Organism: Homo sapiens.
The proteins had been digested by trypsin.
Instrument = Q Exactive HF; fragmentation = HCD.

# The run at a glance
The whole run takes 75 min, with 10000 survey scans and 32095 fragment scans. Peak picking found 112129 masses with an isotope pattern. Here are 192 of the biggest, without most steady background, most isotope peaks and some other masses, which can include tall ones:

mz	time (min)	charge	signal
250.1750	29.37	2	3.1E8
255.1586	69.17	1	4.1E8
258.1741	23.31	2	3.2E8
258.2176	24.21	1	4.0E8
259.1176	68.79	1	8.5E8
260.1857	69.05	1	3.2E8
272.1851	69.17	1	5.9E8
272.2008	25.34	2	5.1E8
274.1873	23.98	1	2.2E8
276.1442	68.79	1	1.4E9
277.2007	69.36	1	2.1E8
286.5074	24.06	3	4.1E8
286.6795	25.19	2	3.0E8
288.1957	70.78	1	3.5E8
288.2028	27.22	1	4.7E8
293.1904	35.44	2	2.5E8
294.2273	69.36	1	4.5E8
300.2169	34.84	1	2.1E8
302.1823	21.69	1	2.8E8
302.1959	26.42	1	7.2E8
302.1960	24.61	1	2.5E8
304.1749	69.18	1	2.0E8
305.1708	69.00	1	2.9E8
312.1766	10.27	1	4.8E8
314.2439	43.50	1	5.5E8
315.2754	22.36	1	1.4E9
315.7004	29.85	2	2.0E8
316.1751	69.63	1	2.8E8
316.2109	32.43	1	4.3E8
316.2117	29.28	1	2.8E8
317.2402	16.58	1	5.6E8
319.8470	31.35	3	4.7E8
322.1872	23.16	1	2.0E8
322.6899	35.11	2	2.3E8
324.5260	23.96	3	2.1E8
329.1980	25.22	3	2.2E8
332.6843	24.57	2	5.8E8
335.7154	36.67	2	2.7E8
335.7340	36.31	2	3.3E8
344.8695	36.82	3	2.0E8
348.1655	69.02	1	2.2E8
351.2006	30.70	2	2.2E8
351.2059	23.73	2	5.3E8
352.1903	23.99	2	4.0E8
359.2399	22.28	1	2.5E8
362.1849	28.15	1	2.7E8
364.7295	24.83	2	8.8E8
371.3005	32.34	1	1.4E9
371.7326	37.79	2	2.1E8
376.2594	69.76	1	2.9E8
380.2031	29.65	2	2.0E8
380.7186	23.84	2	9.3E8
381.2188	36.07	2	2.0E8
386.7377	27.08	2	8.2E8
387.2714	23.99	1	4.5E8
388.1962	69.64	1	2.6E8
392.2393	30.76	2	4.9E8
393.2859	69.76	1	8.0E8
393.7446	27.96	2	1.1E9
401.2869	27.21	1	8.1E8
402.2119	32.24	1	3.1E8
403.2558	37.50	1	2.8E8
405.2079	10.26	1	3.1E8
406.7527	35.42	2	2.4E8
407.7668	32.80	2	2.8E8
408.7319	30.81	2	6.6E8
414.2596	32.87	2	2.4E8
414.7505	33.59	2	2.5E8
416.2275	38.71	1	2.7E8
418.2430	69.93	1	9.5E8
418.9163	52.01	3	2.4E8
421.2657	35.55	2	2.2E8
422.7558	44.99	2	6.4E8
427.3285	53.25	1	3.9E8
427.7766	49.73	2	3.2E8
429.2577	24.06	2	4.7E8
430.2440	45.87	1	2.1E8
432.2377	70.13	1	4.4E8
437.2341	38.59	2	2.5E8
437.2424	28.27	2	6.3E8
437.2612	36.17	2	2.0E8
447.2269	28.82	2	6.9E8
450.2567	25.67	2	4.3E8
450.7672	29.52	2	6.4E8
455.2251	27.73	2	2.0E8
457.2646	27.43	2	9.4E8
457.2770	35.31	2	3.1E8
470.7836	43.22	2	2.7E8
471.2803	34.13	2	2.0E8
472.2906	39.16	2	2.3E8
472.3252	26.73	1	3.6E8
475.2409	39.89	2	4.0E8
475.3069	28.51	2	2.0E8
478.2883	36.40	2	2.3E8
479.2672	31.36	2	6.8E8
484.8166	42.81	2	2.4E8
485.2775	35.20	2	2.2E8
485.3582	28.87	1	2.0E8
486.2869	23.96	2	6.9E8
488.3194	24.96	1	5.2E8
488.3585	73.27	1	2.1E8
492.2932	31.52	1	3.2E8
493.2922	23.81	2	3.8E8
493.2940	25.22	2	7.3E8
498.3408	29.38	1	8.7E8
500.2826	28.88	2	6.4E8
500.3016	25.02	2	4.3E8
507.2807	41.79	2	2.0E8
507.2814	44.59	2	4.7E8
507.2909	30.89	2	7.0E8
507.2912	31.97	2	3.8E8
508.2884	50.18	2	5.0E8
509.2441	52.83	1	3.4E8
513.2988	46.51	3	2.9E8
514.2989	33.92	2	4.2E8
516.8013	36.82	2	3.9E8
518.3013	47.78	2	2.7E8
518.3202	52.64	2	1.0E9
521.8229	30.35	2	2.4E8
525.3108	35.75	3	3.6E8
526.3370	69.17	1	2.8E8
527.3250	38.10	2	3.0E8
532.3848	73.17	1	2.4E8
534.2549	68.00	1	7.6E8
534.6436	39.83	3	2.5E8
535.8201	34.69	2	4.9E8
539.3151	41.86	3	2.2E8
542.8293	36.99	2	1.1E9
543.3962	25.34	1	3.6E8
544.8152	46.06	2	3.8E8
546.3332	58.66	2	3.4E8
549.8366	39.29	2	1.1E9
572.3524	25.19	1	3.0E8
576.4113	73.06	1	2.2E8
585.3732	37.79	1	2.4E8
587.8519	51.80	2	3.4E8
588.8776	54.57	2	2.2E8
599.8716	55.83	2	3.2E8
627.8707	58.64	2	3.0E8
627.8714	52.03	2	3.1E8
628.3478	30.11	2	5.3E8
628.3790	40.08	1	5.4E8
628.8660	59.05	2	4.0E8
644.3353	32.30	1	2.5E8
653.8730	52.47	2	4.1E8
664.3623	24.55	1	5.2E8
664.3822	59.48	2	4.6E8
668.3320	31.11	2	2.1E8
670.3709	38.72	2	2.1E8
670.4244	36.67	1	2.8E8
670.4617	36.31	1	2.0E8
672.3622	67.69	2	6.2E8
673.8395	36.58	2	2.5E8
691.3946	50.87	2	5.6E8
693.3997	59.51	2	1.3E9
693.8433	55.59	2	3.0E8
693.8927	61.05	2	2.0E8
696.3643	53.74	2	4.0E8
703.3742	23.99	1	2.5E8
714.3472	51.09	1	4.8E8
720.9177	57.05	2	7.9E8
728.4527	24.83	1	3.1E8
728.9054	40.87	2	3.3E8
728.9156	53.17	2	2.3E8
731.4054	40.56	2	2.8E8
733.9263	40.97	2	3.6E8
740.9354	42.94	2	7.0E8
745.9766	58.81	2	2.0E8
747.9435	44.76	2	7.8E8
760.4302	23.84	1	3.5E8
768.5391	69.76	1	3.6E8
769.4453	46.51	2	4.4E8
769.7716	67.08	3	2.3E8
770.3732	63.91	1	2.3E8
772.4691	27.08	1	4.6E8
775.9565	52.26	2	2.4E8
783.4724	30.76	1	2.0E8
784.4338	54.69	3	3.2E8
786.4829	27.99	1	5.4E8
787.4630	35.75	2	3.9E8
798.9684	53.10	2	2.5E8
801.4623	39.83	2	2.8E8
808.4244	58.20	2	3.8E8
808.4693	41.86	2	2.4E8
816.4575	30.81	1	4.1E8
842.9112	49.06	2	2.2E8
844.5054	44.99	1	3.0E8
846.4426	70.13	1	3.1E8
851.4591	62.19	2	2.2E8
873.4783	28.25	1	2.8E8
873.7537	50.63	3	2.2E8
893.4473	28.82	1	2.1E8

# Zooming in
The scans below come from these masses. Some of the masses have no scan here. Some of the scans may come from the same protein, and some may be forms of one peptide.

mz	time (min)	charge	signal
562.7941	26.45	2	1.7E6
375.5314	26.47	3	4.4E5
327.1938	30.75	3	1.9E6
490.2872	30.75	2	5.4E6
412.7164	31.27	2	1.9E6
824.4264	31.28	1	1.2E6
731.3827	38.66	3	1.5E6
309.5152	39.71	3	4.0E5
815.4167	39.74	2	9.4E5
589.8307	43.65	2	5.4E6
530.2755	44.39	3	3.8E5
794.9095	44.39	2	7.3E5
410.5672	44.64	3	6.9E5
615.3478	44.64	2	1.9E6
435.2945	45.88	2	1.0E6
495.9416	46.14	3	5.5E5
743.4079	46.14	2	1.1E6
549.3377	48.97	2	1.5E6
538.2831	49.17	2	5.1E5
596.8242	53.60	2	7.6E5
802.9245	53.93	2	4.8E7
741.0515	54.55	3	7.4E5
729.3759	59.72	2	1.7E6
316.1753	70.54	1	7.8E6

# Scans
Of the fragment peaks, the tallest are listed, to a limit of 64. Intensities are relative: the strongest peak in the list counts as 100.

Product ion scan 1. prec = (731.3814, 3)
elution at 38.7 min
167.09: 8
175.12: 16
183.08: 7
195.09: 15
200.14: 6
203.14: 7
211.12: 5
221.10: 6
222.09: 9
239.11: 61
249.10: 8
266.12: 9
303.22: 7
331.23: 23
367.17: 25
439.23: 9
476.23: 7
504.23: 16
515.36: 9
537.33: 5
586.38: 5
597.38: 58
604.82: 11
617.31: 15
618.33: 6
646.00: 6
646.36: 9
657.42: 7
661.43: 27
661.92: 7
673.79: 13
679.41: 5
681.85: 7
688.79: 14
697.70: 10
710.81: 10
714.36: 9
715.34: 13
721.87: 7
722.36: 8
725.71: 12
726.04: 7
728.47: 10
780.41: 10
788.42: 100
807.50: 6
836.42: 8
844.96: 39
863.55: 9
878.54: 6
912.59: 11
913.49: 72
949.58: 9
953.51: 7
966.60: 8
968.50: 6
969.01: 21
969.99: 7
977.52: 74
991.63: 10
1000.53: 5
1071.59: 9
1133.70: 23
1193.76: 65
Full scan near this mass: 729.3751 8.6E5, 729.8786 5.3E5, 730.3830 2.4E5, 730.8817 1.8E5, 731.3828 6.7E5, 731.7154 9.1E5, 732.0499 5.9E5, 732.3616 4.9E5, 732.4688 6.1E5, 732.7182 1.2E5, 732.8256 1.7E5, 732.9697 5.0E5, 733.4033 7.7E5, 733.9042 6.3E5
Annotated peaks:
175.12	y1
788.42	y13++
844.96	y14++
913.49	y15++
977.52	y16++
697.70	y17+++
239.11	b2
367.17	b3
504.23	b4
617.31	b5
714.36	b6
969.01	y16-NH3++
221.10	b2-H2O
721.87	b11-H2O++
722.36	b11-NH3++
211.12	a2
725.71	parent-NH3+++
266.12	HQ internal
Rank 1: THQHIPYRENK[Propionyl]NLTGTAR [unlikely]
From: Casein kinase I isoform delta (CSNK1D, P48730) (or a close relative), if the peptide is right

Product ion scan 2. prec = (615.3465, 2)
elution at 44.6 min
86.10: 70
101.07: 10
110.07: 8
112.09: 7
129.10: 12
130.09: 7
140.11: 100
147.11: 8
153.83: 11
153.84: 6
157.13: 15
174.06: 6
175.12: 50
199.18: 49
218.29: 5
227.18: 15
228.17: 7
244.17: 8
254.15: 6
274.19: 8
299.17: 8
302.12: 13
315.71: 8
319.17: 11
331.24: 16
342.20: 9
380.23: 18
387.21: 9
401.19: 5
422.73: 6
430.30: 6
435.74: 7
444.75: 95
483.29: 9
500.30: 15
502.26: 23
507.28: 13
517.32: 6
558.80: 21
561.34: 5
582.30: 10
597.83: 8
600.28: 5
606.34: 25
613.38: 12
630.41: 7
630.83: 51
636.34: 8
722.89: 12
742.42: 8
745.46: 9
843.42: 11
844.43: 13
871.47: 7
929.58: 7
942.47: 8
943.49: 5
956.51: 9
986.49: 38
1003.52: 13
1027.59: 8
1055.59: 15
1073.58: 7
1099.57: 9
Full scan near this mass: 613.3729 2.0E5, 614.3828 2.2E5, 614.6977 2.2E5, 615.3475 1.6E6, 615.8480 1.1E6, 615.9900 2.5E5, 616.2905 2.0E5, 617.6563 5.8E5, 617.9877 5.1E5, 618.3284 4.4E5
Annotated peaks:
175.12	y1
274.19	y2
517.32	y4
630.41	y5
315.71	y5++
380.23	y6++
444.75	y7++
1003.52	y8
502.26	y8++
558.80	y9++
227.18	b2
342.20	b3
600.28	b5
956.51	b8
500.30	y4-NH3
613.38	y5-NH3
742.42	y6-NH3
871.47	y7-NH3
435.74	y7-H2O++
986.49	y8-NH3
1099.57	y9-NH3
199.18	a2
606.34	parent-H2O++
86.10	immonium L/I
112.09	immonium R-NH3
Rank 1: LLDEEISRVR [confident]
From: KH domain-containing RNA-binding protein QKI (QKI, Q96PU8)

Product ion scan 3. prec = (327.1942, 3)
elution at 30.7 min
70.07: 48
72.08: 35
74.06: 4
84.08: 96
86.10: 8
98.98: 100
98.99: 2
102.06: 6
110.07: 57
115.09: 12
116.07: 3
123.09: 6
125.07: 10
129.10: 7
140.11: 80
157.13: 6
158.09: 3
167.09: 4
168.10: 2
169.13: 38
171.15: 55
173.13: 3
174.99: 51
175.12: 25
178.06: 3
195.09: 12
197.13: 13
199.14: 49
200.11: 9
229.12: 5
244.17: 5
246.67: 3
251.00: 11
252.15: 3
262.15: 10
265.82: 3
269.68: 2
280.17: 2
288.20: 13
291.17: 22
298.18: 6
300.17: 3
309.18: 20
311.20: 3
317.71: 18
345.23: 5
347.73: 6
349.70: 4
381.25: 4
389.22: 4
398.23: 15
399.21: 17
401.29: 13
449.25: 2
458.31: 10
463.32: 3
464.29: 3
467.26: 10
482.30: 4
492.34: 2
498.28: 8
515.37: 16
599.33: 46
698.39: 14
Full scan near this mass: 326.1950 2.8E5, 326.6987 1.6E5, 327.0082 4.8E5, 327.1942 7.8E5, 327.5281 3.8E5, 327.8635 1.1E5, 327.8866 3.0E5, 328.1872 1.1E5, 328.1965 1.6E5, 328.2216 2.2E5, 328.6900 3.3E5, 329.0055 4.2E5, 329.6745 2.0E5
Annotated peaks:
175.12	y1
262.15	y2
399.21	y3
200.11	y3++
498.28	y4
599.33	y5
300.17	y5++
698.39	y6
349.70	y6++
398.23	y7++
265.82	y7+++
381.25	b3
482.30	b4
158.09	y1-NH3
389.22	y7-H2O++
464.29	b4-H2O
157.13	a1
70.07	immonium P
72.08	immonium V
74.06	immonium T
110.07	immonium H
Rank 1: K[Propionyl]PVTVHSR [probable]
From: Large ribosomal subunit protein eL19 (RPL19, P84098)

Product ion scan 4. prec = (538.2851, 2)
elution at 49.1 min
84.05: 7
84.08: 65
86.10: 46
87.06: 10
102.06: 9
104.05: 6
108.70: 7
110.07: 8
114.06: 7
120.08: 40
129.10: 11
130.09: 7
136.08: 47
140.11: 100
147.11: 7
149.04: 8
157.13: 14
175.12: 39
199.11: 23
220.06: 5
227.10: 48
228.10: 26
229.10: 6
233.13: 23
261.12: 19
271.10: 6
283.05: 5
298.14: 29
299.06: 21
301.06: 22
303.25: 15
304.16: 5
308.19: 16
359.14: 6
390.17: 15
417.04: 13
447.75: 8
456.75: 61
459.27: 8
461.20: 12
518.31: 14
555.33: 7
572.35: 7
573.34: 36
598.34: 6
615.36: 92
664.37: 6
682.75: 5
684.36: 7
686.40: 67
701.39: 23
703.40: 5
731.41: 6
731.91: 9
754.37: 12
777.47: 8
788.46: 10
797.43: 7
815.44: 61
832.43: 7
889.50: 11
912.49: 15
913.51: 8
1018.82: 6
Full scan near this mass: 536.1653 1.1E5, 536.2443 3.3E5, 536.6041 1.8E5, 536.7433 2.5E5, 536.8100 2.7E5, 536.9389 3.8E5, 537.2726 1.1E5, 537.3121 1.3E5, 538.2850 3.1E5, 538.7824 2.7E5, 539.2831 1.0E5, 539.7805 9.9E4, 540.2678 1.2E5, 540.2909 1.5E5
Annotated peaks:
175.12	y1
518.31	y4
615.36	y5
308.19	y5++
686.40	y6
815.44	y7
912.49	y8
456.75	y8++
261.12	b2
390.17	b3
461.20	b4
598.34	y5-NH3
447.75	y8-H2O++
233.13	a2
199.11	PE-CO internal
227.10	PE internal
298.14	PEA internal
84.05	immonium E-H2O
102.06	immonium E
120.08	immonium F
136.08	immonium Y
Rank 1: YPEAPPFVR [confident]
From: Ubiquitin-conjugating enzyme E2 variant 1 (UBE2V1, Q13404)

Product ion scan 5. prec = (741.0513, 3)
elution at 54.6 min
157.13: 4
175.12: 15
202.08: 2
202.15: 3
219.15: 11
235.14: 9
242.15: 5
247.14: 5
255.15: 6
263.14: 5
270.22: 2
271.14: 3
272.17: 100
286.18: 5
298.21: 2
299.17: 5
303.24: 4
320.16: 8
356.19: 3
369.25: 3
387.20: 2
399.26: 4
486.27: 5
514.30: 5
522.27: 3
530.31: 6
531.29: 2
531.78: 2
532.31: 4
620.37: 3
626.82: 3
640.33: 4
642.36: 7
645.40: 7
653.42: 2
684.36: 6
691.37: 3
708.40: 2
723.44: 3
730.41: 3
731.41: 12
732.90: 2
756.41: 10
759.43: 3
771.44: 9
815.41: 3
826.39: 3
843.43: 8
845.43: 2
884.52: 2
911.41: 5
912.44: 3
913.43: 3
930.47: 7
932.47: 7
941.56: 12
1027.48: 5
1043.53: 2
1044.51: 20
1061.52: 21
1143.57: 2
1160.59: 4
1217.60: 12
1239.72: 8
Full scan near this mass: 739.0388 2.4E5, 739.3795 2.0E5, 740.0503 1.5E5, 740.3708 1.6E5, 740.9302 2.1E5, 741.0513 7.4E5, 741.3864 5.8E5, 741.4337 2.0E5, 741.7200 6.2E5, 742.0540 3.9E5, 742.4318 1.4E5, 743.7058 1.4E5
Annotated peaks:
175.12	y1
272.17	y2
387.20	y3
486.27	y4
642.36	y6
756.41	y7
843.43	y8
930.47	y9
1044.51	y10
1143.57	y11
247.14	b2
532.31	b4
645.40	b5
759.43	b6
255.15	y2-NH3
913.43	y9-NH3
1027.48	y10-NH3
514.30	b4-H2O
219.15	a2
202.08	NS internal
270.22	K[Propionyl]I-CO internal
271.14	NGV internal
286.18	TK[Propionyl] internal
298.21	K[Propionyl]I internal
399.26	TK[Propionyl]I internal
Rank 1: FVTK[Propionyl]INM[Oxidation]NGVNSSNGVVDPR with an M+1 precursor [likely]; else FVTK[Propionyl]INM[Oxidation]N[Deamidated]GVNSSNGVVDPR [unlikely]
The 1 Da shift has two readings: isotope or deamidation.
From: Ubiquitin-conjugating enzyme E2 variant 1 (UBE2V1, Q13404)

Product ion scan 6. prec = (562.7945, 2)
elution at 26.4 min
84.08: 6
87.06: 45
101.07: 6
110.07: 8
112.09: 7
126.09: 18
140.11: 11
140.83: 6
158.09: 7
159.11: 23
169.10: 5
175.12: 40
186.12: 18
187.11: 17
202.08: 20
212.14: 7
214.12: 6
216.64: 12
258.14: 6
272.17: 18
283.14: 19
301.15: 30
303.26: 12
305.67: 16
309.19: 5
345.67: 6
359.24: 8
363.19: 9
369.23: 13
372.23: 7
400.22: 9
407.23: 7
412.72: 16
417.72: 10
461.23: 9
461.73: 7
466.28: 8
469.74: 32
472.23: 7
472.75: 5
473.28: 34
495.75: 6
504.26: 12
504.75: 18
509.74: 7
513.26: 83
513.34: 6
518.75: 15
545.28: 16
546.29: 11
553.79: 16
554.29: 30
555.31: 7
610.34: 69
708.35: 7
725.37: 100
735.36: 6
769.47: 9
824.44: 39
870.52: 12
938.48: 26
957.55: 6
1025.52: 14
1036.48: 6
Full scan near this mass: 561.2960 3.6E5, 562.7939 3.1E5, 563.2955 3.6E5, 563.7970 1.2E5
Annotated peaks:
175.12	y1
359.24	y2
473.28	y3
610.34	y4
305.67	y4++
725.37	y5
363.19	y5++
824.44	y6
412.72	y6++
938.48	y7
469.74	y7++
1025.52	y8
513.26	y8++
187.11	b2
301.15	b3
400.22	b4
158.09	y1-NH3
461.23	y7-NH3++
504.26	y8-H2O++
504.75	y8-NH3++
169.10	b2-H2O
283.14	b3-H2O
159.11	a2
372.23	a4
553.79	parent-H2O++
554.29	parent-NH3++
186.12	NV-CO internal
202.08	SN internal
214.12	NV internal
87.06	immonium N
110.07	immonium H
112.09	immonium R-NH3
Rank 1: VSNVDHNK[Propionyl]R [probable]
From: Large ribosomal subunit protein uL2m (MRPL2, Q5T653)

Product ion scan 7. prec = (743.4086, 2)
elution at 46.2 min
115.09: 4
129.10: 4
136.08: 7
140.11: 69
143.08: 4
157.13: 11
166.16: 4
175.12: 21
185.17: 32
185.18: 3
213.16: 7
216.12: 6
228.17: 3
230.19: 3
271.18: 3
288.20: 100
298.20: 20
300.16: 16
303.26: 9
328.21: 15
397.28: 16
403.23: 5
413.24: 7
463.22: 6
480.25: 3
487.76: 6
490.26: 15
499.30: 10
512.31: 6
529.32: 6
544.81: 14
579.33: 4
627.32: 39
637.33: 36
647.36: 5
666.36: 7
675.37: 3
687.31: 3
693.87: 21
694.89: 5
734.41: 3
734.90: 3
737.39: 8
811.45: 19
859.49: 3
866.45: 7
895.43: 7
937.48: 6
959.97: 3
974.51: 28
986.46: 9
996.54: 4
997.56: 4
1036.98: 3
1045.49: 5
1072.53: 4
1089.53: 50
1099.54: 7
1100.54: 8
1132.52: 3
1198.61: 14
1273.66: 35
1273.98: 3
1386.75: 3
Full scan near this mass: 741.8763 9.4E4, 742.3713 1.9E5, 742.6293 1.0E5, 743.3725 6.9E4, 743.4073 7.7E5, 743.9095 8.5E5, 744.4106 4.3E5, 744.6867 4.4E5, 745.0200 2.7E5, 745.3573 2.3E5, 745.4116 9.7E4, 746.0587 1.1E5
Annotated peaks:
175.12	y1
288.20	y2
403.23	y3
490.26	y4
627.32	y5
811.45	y6
974.51	y7
487.76	y7++
1089.53	y8
1273.66	y9
637.33	y9++
1386.75	y10
693.87	y10++
213.16	b2
397.28	b3
512.31	b4
675.37	b5
859.49	b6
1198.61	b9
271.18	y2-NH3
185.17	a2
734.90	parent-NH3++
300.16	K[Propionyl]D internal
413.24	LK[Propionyl]D internal
463.22	K[Propionyl]DY internal
136.08	immonium Y
Rank 1: VLK[Propionyl]DYK[Propionyl]HSDLR [probable]
From: Adenylyl cyclase-associated protein 2 (CAP2, P40123)

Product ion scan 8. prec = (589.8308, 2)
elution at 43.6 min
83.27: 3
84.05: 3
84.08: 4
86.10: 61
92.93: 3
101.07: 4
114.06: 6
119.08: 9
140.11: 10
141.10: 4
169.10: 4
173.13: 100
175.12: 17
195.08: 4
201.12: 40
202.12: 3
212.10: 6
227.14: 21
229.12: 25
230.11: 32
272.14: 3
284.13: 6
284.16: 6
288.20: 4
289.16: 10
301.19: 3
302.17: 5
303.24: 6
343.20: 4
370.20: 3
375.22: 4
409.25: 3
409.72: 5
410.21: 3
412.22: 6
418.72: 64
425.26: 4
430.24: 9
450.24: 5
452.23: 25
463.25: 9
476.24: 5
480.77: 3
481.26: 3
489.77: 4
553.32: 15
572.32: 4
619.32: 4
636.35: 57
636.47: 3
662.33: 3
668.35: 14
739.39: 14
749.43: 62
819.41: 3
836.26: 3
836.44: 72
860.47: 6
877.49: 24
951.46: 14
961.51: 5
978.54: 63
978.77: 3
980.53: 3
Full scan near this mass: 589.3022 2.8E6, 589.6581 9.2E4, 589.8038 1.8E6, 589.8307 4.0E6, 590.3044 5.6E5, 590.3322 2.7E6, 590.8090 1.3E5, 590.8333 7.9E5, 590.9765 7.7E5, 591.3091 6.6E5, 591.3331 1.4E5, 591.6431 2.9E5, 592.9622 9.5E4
Annotated peaks:
175.12	y1
289.16	y2
452.23	y3
636.35	y4
749.43	y5
375.22	y5++
877.49	y6
978.54	y7
489.77	y7++
201.12	b2
302.17	b3
272.14	y2-NH3
619.32	y4-NH3
860.47	y6-NH3
961.51	y7-NH3
480.77	y7-H2O++
481.26	y7-NH3++
284.16	b3-H2O
412.22	b4-H2O
173.13	a2
212.10	TQ-H2O internal
230.11	TQ internal
343.20	ITQ internal
84.05	immonium Q-NH3
86.10	immonium L/I
101.07	immonium Q
Rank 1: SITQIK[Propionyl]YNR [probable]
From: Eukaryotic translation initiation factor 3 subunit I (EIF3I, Q13347)

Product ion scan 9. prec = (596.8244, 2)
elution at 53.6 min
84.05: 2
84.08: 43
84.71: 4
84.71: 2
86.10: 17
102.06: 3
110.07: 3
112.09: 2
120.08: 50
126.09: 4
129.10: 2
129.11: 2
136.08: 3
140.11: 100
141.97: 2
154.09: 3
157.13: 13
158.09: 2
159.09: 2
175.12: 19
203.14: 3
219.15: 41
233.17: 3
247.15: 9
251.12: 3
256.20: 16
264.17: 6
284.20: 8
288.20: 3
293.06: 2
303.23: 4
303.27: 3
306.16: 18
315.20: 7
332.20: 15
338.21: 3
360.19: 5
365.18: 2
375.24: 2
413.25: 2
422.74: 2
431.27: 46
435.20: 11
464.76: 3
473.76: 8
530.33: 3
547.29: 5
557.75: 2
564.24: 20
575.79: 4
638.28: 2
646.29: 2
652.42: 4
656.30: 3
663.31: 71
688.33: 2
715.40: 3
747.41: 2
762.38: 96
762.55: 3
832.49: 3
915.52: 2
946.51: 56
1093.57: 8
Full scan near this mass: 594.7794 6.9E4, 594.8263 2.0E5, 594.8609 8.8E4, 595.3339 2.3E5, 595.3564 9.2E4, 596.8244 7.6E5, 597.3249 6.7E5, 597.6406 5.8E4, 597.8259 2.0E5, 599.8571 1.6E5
Annotated peaks:
175.12	y1
306.16	y2
435.20	y3
564.24	y4
663.31	y5
762.38	y6
946.51	y7
473.76	y7++
1093.57	y8
547.29	y8++
247.15	b2
431.27	b3
530.33	b4
315.20	b5++
158.09	y1-NH3
646.29	y5-NH3
464.76	y7-H2O++
413.25	b3-H2O
219.15	a2
256.20	K[Propionyl]V-CO internal
284.20	K[Propionyl]V internal
332.20	FK[Propionyl] internal
84.05	immonium E-H2O
102.06	immonium E
112.09	immonium R-NH3
120.08	immonium F
Rank 1: VFK[Propionyl]VVEEMR [probable]
From: Acidic fibroblast growth factor intracellular-binding protein (FIBP, O43427)

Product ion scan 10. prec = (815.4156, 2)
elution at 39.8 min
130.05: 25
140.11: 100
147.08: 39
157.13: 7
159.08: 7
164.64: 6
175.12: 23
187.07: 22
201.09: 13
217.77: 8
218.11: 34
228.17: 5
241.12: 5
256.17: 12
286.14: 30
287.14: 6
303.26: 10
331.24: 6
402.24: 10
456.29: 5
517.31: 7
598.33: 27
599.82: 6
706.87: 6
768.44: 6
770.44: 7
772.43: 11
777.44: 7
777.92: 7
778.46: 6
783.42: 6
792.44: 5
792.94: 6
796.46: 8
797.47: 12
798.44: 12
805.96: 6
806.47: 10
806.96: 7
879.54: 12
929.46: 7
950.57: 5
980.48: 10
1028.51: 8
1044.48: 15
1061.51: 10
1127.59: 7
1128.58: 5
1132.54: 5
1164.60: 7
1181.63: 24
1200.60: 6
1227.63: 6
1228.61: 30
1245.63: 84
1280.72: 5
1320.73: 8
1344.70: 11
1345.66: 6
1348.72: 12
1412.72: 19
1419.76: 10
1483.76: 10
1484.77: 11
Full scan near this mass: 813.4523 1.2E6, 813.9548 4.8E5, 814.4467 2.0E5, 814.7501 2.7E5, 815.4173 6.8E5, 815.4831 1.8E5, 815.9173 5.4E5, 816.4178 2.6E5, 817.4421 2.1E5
Annotated peaks:
147.08	y1
218.11	y2
402.24	y3
1245.63	y10
1344.70	y11
187.07	b2
286.14	b3
598.33	b6
929.46	b9
1044.48	b10
1228.61	b11
1412.72	b12
706.87	b12++
1483.76	b13
130.05	y1-NH3
201.09	y2-NH3
1181.63	y10-CH4SO
980.48	b10-CH4SO
1164.60	b11-CH4SO
1348.72	b12-CH4SO
1419.76	b13-CH4SO
159.08	a2
1200.60	a11
783.42	parent-CH4SO++
228.17	K[Propionyl]A-CO internal
256.17	K[Propionyl]A internal
1484.77	b13 iso1
Rank 1: DAVVGRPSM[Oxidation]DK[Propionyl]K[Propionyl]AQ [probable]
From: Atlastin-3 (ATL3, Q6DD88)

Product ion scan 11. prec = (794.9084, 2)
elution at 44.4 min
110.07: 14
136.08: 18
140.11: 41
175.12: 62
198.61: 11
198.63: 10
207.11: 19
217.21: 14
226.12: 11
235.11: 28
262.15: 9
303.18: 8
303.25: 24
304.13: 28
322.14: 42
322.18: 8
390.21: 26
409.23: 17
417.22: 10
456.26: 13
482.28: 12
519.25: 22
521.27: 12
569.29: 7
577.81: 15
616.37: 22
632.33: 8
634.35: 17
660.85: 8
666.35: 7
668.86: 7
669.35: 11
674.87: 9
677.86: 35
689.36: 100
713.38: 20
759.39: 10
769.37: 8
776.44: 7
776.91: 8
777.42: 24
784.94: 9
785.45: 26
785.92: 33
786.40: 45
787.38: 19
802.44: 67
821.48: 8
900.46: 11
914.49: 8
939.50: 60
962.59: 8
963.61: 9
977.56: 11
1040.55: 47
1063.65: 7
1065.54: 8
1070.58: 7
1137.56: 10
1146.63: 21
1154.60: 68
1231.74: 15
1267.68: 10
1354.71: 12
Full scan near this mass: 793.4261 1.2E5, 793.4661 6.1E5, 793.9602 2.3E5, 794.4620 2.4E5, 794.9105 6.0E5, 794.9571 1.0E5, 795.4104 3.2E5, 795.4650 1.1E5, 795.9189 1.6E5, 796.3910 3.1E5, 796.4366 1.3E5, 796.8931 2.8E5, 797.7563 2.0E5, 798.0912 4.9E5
Annotated peaks:
175.12	y1
262.15	y2
390.21	y3
519.25	y4
632.33	y5
689.36	y6
802.44	y7
939.50	y8
1040.55	y9
1154.60	y10
577.81	y10++
1267.68	y11
634.35	y11++
1354.71	y12
677.86	y12++
713.38	y13++
235.11	b2
322.14	b3
787.38	b7
900.46	b8
1070.58	b10
1137.56	y10-NH3
569.29	y10-NH3++
668.86	y12-H2O++
669.35	y12-NH3++
304.13	b3-H2O
417.22	b4-H2O
769.37	b7-H2O
207.11	a2
785.92	parent-H2O++
786.40	parent-NH3++
110.07	immonium H
136.08	immonium Y
Rank 1: YASINTHLGIEQSR [confident]
From: Casein kinase I isoform delta (CSNK1D, P48730) (or a close relative)

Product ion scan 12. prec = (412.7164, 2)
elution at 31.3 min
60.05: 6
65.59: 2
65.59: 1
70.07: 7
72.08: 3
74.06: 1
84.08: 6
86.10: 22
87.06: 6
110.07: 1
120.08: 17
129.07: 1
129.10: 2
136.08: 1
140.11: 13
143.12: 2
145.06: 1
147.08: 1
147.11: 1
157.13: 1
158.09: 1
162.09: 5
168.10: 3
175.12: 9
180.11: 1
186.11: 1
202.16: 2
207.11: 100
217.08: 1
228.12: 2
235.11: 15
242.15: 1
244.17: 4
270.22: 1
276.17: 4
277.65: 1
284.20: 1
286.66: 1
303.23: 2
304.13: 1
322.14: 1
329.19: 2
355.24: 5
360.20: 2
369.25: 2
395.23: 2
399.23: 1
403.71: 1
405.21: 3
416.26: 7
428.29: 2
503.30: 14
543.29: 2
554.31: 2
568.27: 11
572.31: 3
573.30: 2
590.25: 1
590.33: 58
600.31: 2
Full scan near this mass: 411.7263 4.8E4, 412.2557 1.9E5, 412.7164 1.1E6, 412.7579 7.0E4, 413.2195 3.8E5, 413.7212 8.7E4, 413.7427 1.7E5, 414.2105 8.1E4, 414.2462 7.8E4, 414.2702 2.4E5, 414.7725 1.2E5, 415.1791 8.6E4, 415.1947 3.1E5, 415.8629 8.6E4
Annotated peaks:
175.12	y1
416.26	y3
503.30	y4
590.33	y5
235.11	b2
322.14	b3
158.09	y1-NH3
399.23	y3-NH3
572.31	y5-H2O
573.30	y5-NH3
286.66	y5-H2O++
360.20	y6-H2O++
304.13	b3-H2O
60.05	a1
207.11	a2
403.71	parent-H2O++
145.06	SG internal
242.15	GK[Propionyl] internal
120.08	immonium F
Rank 1: SFSSGK[Propionyl]R [probable]
From: WD40 repeat-containing protein SMU1 (SMU1, Q2TAY7)

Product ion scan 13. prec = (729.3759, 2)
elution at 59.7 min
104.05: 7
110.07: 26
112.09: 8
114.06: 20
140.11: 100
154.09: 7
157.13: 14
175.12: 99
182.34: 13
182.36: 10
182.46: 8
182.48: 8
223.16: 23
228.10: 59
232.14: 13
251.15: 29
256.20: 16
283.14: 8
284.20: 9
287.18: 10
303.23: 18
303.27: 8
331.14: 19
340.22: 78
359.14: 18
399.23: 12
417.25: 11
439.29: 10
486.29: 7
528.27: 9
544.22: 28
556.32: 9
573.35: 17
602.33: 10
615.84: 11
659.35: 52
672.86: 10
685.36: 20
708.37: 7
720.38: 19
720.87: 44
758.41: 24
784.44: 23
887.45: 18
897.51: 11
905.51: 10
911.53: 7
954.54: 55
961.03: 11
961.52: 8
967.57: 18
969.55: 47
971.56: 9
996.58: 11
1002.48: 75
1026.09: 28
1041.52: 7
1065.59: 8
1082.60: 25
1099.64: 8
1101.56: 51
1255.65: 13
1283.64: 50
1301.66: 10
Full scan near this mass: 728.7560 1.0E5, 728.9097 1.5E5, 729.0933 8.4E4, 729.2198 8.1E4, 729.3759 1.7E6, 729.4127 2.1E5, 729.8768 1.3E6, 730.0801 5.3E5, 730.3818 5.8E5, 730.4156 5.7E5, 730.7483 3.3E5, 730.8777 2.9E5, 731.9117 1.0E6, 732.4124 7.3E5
Annotated peaks:
175.12	y1
417.25	y3
573.35	y4
971.56	y8
486.29	y8++
1099.64	y9
615.84	y10++
672.86	y11++
114.06	b1
228.10	b2
359.14	b3
544.22	b5
1041.52	b9
1283.64	b11
556.32	y4-NH3
685.36	y5-NH3
784.44	y6-NH3
897.51	y7-NH3
954.54	y8-NH3
1082.60	y9-NH3
331.14	a3
1255.65	a11
720.38	parent-H2O++
720.87	parent-NH3++
399.23	GLVE internal
104.05	immonium M
112.09	immonium R-NH3
Rank 1: [Acetyl]-ANMQGLVERLER [probable]
From: Adenylyl cyclase-associated protein 2 (CAP2, P40123)

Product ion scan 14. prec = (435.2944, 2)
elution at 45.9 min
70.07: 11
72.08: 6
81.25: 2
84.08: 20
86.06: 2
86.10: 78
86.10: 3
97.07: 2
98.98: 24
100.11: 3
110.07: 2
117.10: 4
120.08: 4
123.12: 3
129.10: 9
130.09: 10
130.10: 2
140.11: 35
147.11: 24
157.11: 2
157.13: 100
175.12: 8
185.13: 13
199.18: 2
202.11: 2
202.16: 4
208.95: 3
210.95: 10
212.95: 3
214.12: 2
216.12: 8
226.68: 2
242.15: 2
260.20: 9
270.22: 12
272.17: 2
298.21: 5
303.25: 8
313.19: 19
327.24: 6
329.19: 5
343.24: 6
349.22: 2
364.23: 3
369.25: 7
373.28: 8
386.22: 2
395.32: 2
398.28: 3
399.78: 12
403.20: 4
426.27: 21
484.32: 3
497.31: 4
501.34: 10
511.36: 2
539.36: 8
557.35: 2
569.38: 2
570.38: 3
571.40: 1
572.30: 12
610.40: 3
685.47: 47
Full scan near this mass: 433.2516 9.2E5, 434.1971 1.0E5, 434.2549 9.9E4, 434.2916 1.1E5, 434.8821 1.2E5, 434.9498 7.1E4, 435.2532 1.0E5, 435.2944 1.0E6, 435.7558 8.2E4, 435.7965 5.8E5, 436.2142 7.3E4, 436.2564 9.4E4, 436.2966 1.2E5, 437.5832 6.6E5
Annotated peaks:
147.11	y1
260.20	y2
373.28	y3
685.47	y6
343.24	y6++
242.15	b2
313.19	b3
497.31	b4
610.40	b5
129.10	y1-H2O
130.09	y1-NH3
157.13	a1
270.22	K[Propionyl]I-CO internal
298.21	K[Propionyl]I internal
369.25	AK[Propionyl]I internal
426.27	GAK[Propionyl]I internal
84.08	immonium K-NH3
86.10	immonium L/I
Rank 1: K[Propionyl]GAK[Propionyl]IIK [likely]; else [Propionyl]-KGAK[Propionyl]IIK [unlikely]
The site of the modification is ambiguous.
From: Large ribosomal subunit protein uL22m (MRPL22, Q9NWU5)

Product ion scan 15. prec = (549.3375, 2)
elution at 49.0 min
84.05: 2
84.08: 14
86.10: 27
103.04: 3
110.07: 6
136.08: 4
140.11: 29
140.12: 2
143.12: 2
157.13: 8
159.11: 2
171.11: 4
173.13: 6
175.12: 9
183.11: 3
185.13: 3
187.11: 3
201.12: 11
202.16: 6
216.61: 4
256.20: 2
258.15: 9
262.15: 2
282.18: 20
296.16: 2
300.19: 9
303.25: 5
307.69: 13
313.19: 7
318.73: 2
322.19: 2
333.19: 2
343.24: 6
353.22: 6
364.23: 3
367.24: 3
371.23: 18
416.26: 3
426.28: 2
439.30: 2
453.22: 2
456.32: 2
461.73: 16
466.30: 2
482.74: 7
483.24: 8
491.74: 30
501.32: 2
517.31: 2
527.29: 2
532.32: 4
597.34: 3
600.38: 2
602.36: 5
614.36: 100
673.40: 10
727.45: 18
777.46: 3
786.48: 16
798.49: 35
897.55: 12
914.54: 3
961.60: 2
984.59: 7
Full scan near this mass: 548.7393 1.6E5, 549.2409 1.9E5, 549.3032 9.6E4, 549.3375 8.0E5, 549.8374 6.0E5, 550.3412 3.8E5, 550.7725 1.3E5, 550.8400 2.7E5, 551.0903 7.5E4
Annotated peaks:
175.12	y1
262.15	y2
333.19	y3
517.31	y4
614.36	y5
307.69	y5++
727.45	y6
364.23	y6++
798.49	y7
897.55	y8
984.59	y9
201.12	b2
300.19	b3
371.23	b4
597.34	y5-NH3
183.11	b2-H2O
282.18	b3-H2O
353.22	b4-H2O
466.30	b5-H2O
173.13	a2
343.24	a4
143.12	VA-CO internal
157.13	AI-CO internal
159.11	SV-CO internal
171.11	VA internal
185.13	AI internal
187.11	SV internal
258.15	SVA internal
86.10	immonium L/I
Rank 1: LSVAIPK[Propionyl]ASR [probable]
From: tRNA selenocysteine 1-associated protein 1 (TRNAU1AP, Q9NX07)

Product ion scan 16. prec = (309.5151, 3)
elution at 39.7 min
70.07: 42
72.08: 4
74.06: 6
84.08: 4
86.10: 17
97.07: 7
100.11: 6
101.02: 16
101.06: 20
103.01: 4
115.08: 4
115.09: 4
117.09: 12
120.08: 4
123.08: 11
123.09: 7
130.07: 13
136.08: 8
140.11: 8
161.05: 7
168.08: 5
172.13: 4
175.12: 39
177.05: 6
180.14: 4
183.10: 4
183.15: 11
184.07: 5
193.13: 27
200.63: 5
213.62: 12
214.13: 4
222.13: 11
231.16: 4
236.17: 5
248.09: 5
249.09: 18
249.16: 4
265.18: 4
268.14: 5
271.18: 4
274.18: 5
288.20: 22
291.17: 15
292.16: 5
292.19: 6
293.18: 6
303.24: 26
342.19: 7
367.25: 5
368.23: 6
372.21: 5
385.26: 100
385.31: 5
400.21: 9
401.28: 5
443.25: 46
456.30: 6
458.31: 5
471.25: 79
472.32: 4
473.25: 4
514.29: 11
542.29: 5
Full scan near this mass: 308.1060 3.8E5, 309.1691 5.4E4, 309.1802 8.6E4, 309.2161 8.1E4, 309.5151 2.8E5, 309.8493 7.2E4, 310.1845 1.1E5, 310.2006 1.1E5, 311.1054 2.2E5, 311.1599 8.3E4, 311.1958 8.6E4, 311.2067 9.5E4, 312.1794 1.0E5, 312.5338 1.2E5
Annotated peaks:
175.12	y1
288.20	y2
385.26	y3
193.13	y3++
456.30	y4
214.13	b2
400.21	b3
471.25	b4
542.29	b5
271.18	y2-NH3
367.25	y3-H2O
368.23	y3-NH3
372.21	a3
443.25	a4
514.29	a5
70.07	immonium P
86.10	immonium L/I
Rank 1: RGWAAPIR [confident]
From: Haloacid dehalogenase-like hydrolase domain-containing 5 (HDHD5, Q9BXW7)

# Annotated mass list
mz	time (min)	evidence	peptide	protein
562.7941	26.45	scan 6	VSNVDHNK[Propionyl]R	MRPL2
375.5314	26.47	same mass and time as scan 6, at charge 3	VSNVDHNK[Propionyl]R	MRPL2
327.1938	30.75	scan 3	K[Propionyl]PVTVHSR	RPL19
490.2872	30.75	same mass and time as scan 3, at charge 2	K[Propionyl]PVTVHSR	RPL19
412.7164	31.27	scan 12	SFSSGK[Propionyl]R	SMU1
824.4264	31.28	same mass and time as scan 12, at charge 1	SFSSGK[Propionyl]R	SMU1
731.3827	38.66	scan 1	THQHIPYRENK[Propionyl]NLTGTAR (only a guess)	CSNK1D (or a close relative), if the peptide is right
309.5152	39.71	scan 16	RGWAAPIR	HDHD5
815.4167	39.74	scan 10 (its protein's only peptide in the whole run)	DAVVGRPSM[Oxidation]DK[Propionyl]K[Propionyl]AQ	ATL3 (rests on one peptide)
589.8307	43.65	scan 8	SITQIK[Propionyl]YNR	EIF3I
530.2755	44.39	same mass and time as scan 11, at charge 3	YASINTHLGIEQSR	CSNK1D (or a close relative)
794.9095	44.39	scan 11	YASINTHLGIEQSR	CSNK1D (or a close relative)
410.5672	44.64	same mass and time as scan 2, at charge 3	LLDEEISRVR	QKI
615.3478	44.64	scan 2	LLDEEISRVR	QKI
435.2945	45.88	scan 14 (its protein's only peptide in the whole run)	K[Propionyl]GAK[Propionyl]IIK (site uncertain)	MRPL22 (rests on one peptide)
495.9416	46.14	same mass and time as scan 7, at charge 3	VLK[Propionyl]DYK[Propionyl]HSDLR	CAP2
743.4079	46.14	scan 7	VLK[Propionyl]DYK[Propionyl]HSDLR	CAP2
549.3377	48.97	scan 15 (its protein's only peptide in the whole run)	LSVAIPK[Propionyl]ASR	TRNAU1AP (rests on one peptide)
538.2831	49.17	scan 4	YPEAPPFVR	UBE2V1
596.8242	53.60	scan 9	VFK[Propionyl]VVEEMR	FIBP
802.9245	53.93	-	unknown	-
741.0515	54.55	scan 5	FVTK[Propionyl]INM[Oxidation]NGVNSSNGVVDPR with an M+1 precursor (uncertain)	UBE2V1
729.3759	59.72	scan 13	[Acetyl]-ANMQGLVERLER	CAP2
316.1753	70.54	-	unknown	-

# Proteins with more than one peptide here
- Scans 4 and 5: 2 peptides of Ubiquitin-conjugating enzyme E2 variant 1 (UBE2V1, Q13404). These scans cover residues 75-103 of its 147 residues.
- Scans 7 and 13: 2 peptides of Adenylyl cyclase-associated protein 2 (CAP2, P40123). These scans cover residues 2-13 and 170-180 of its 477 residues.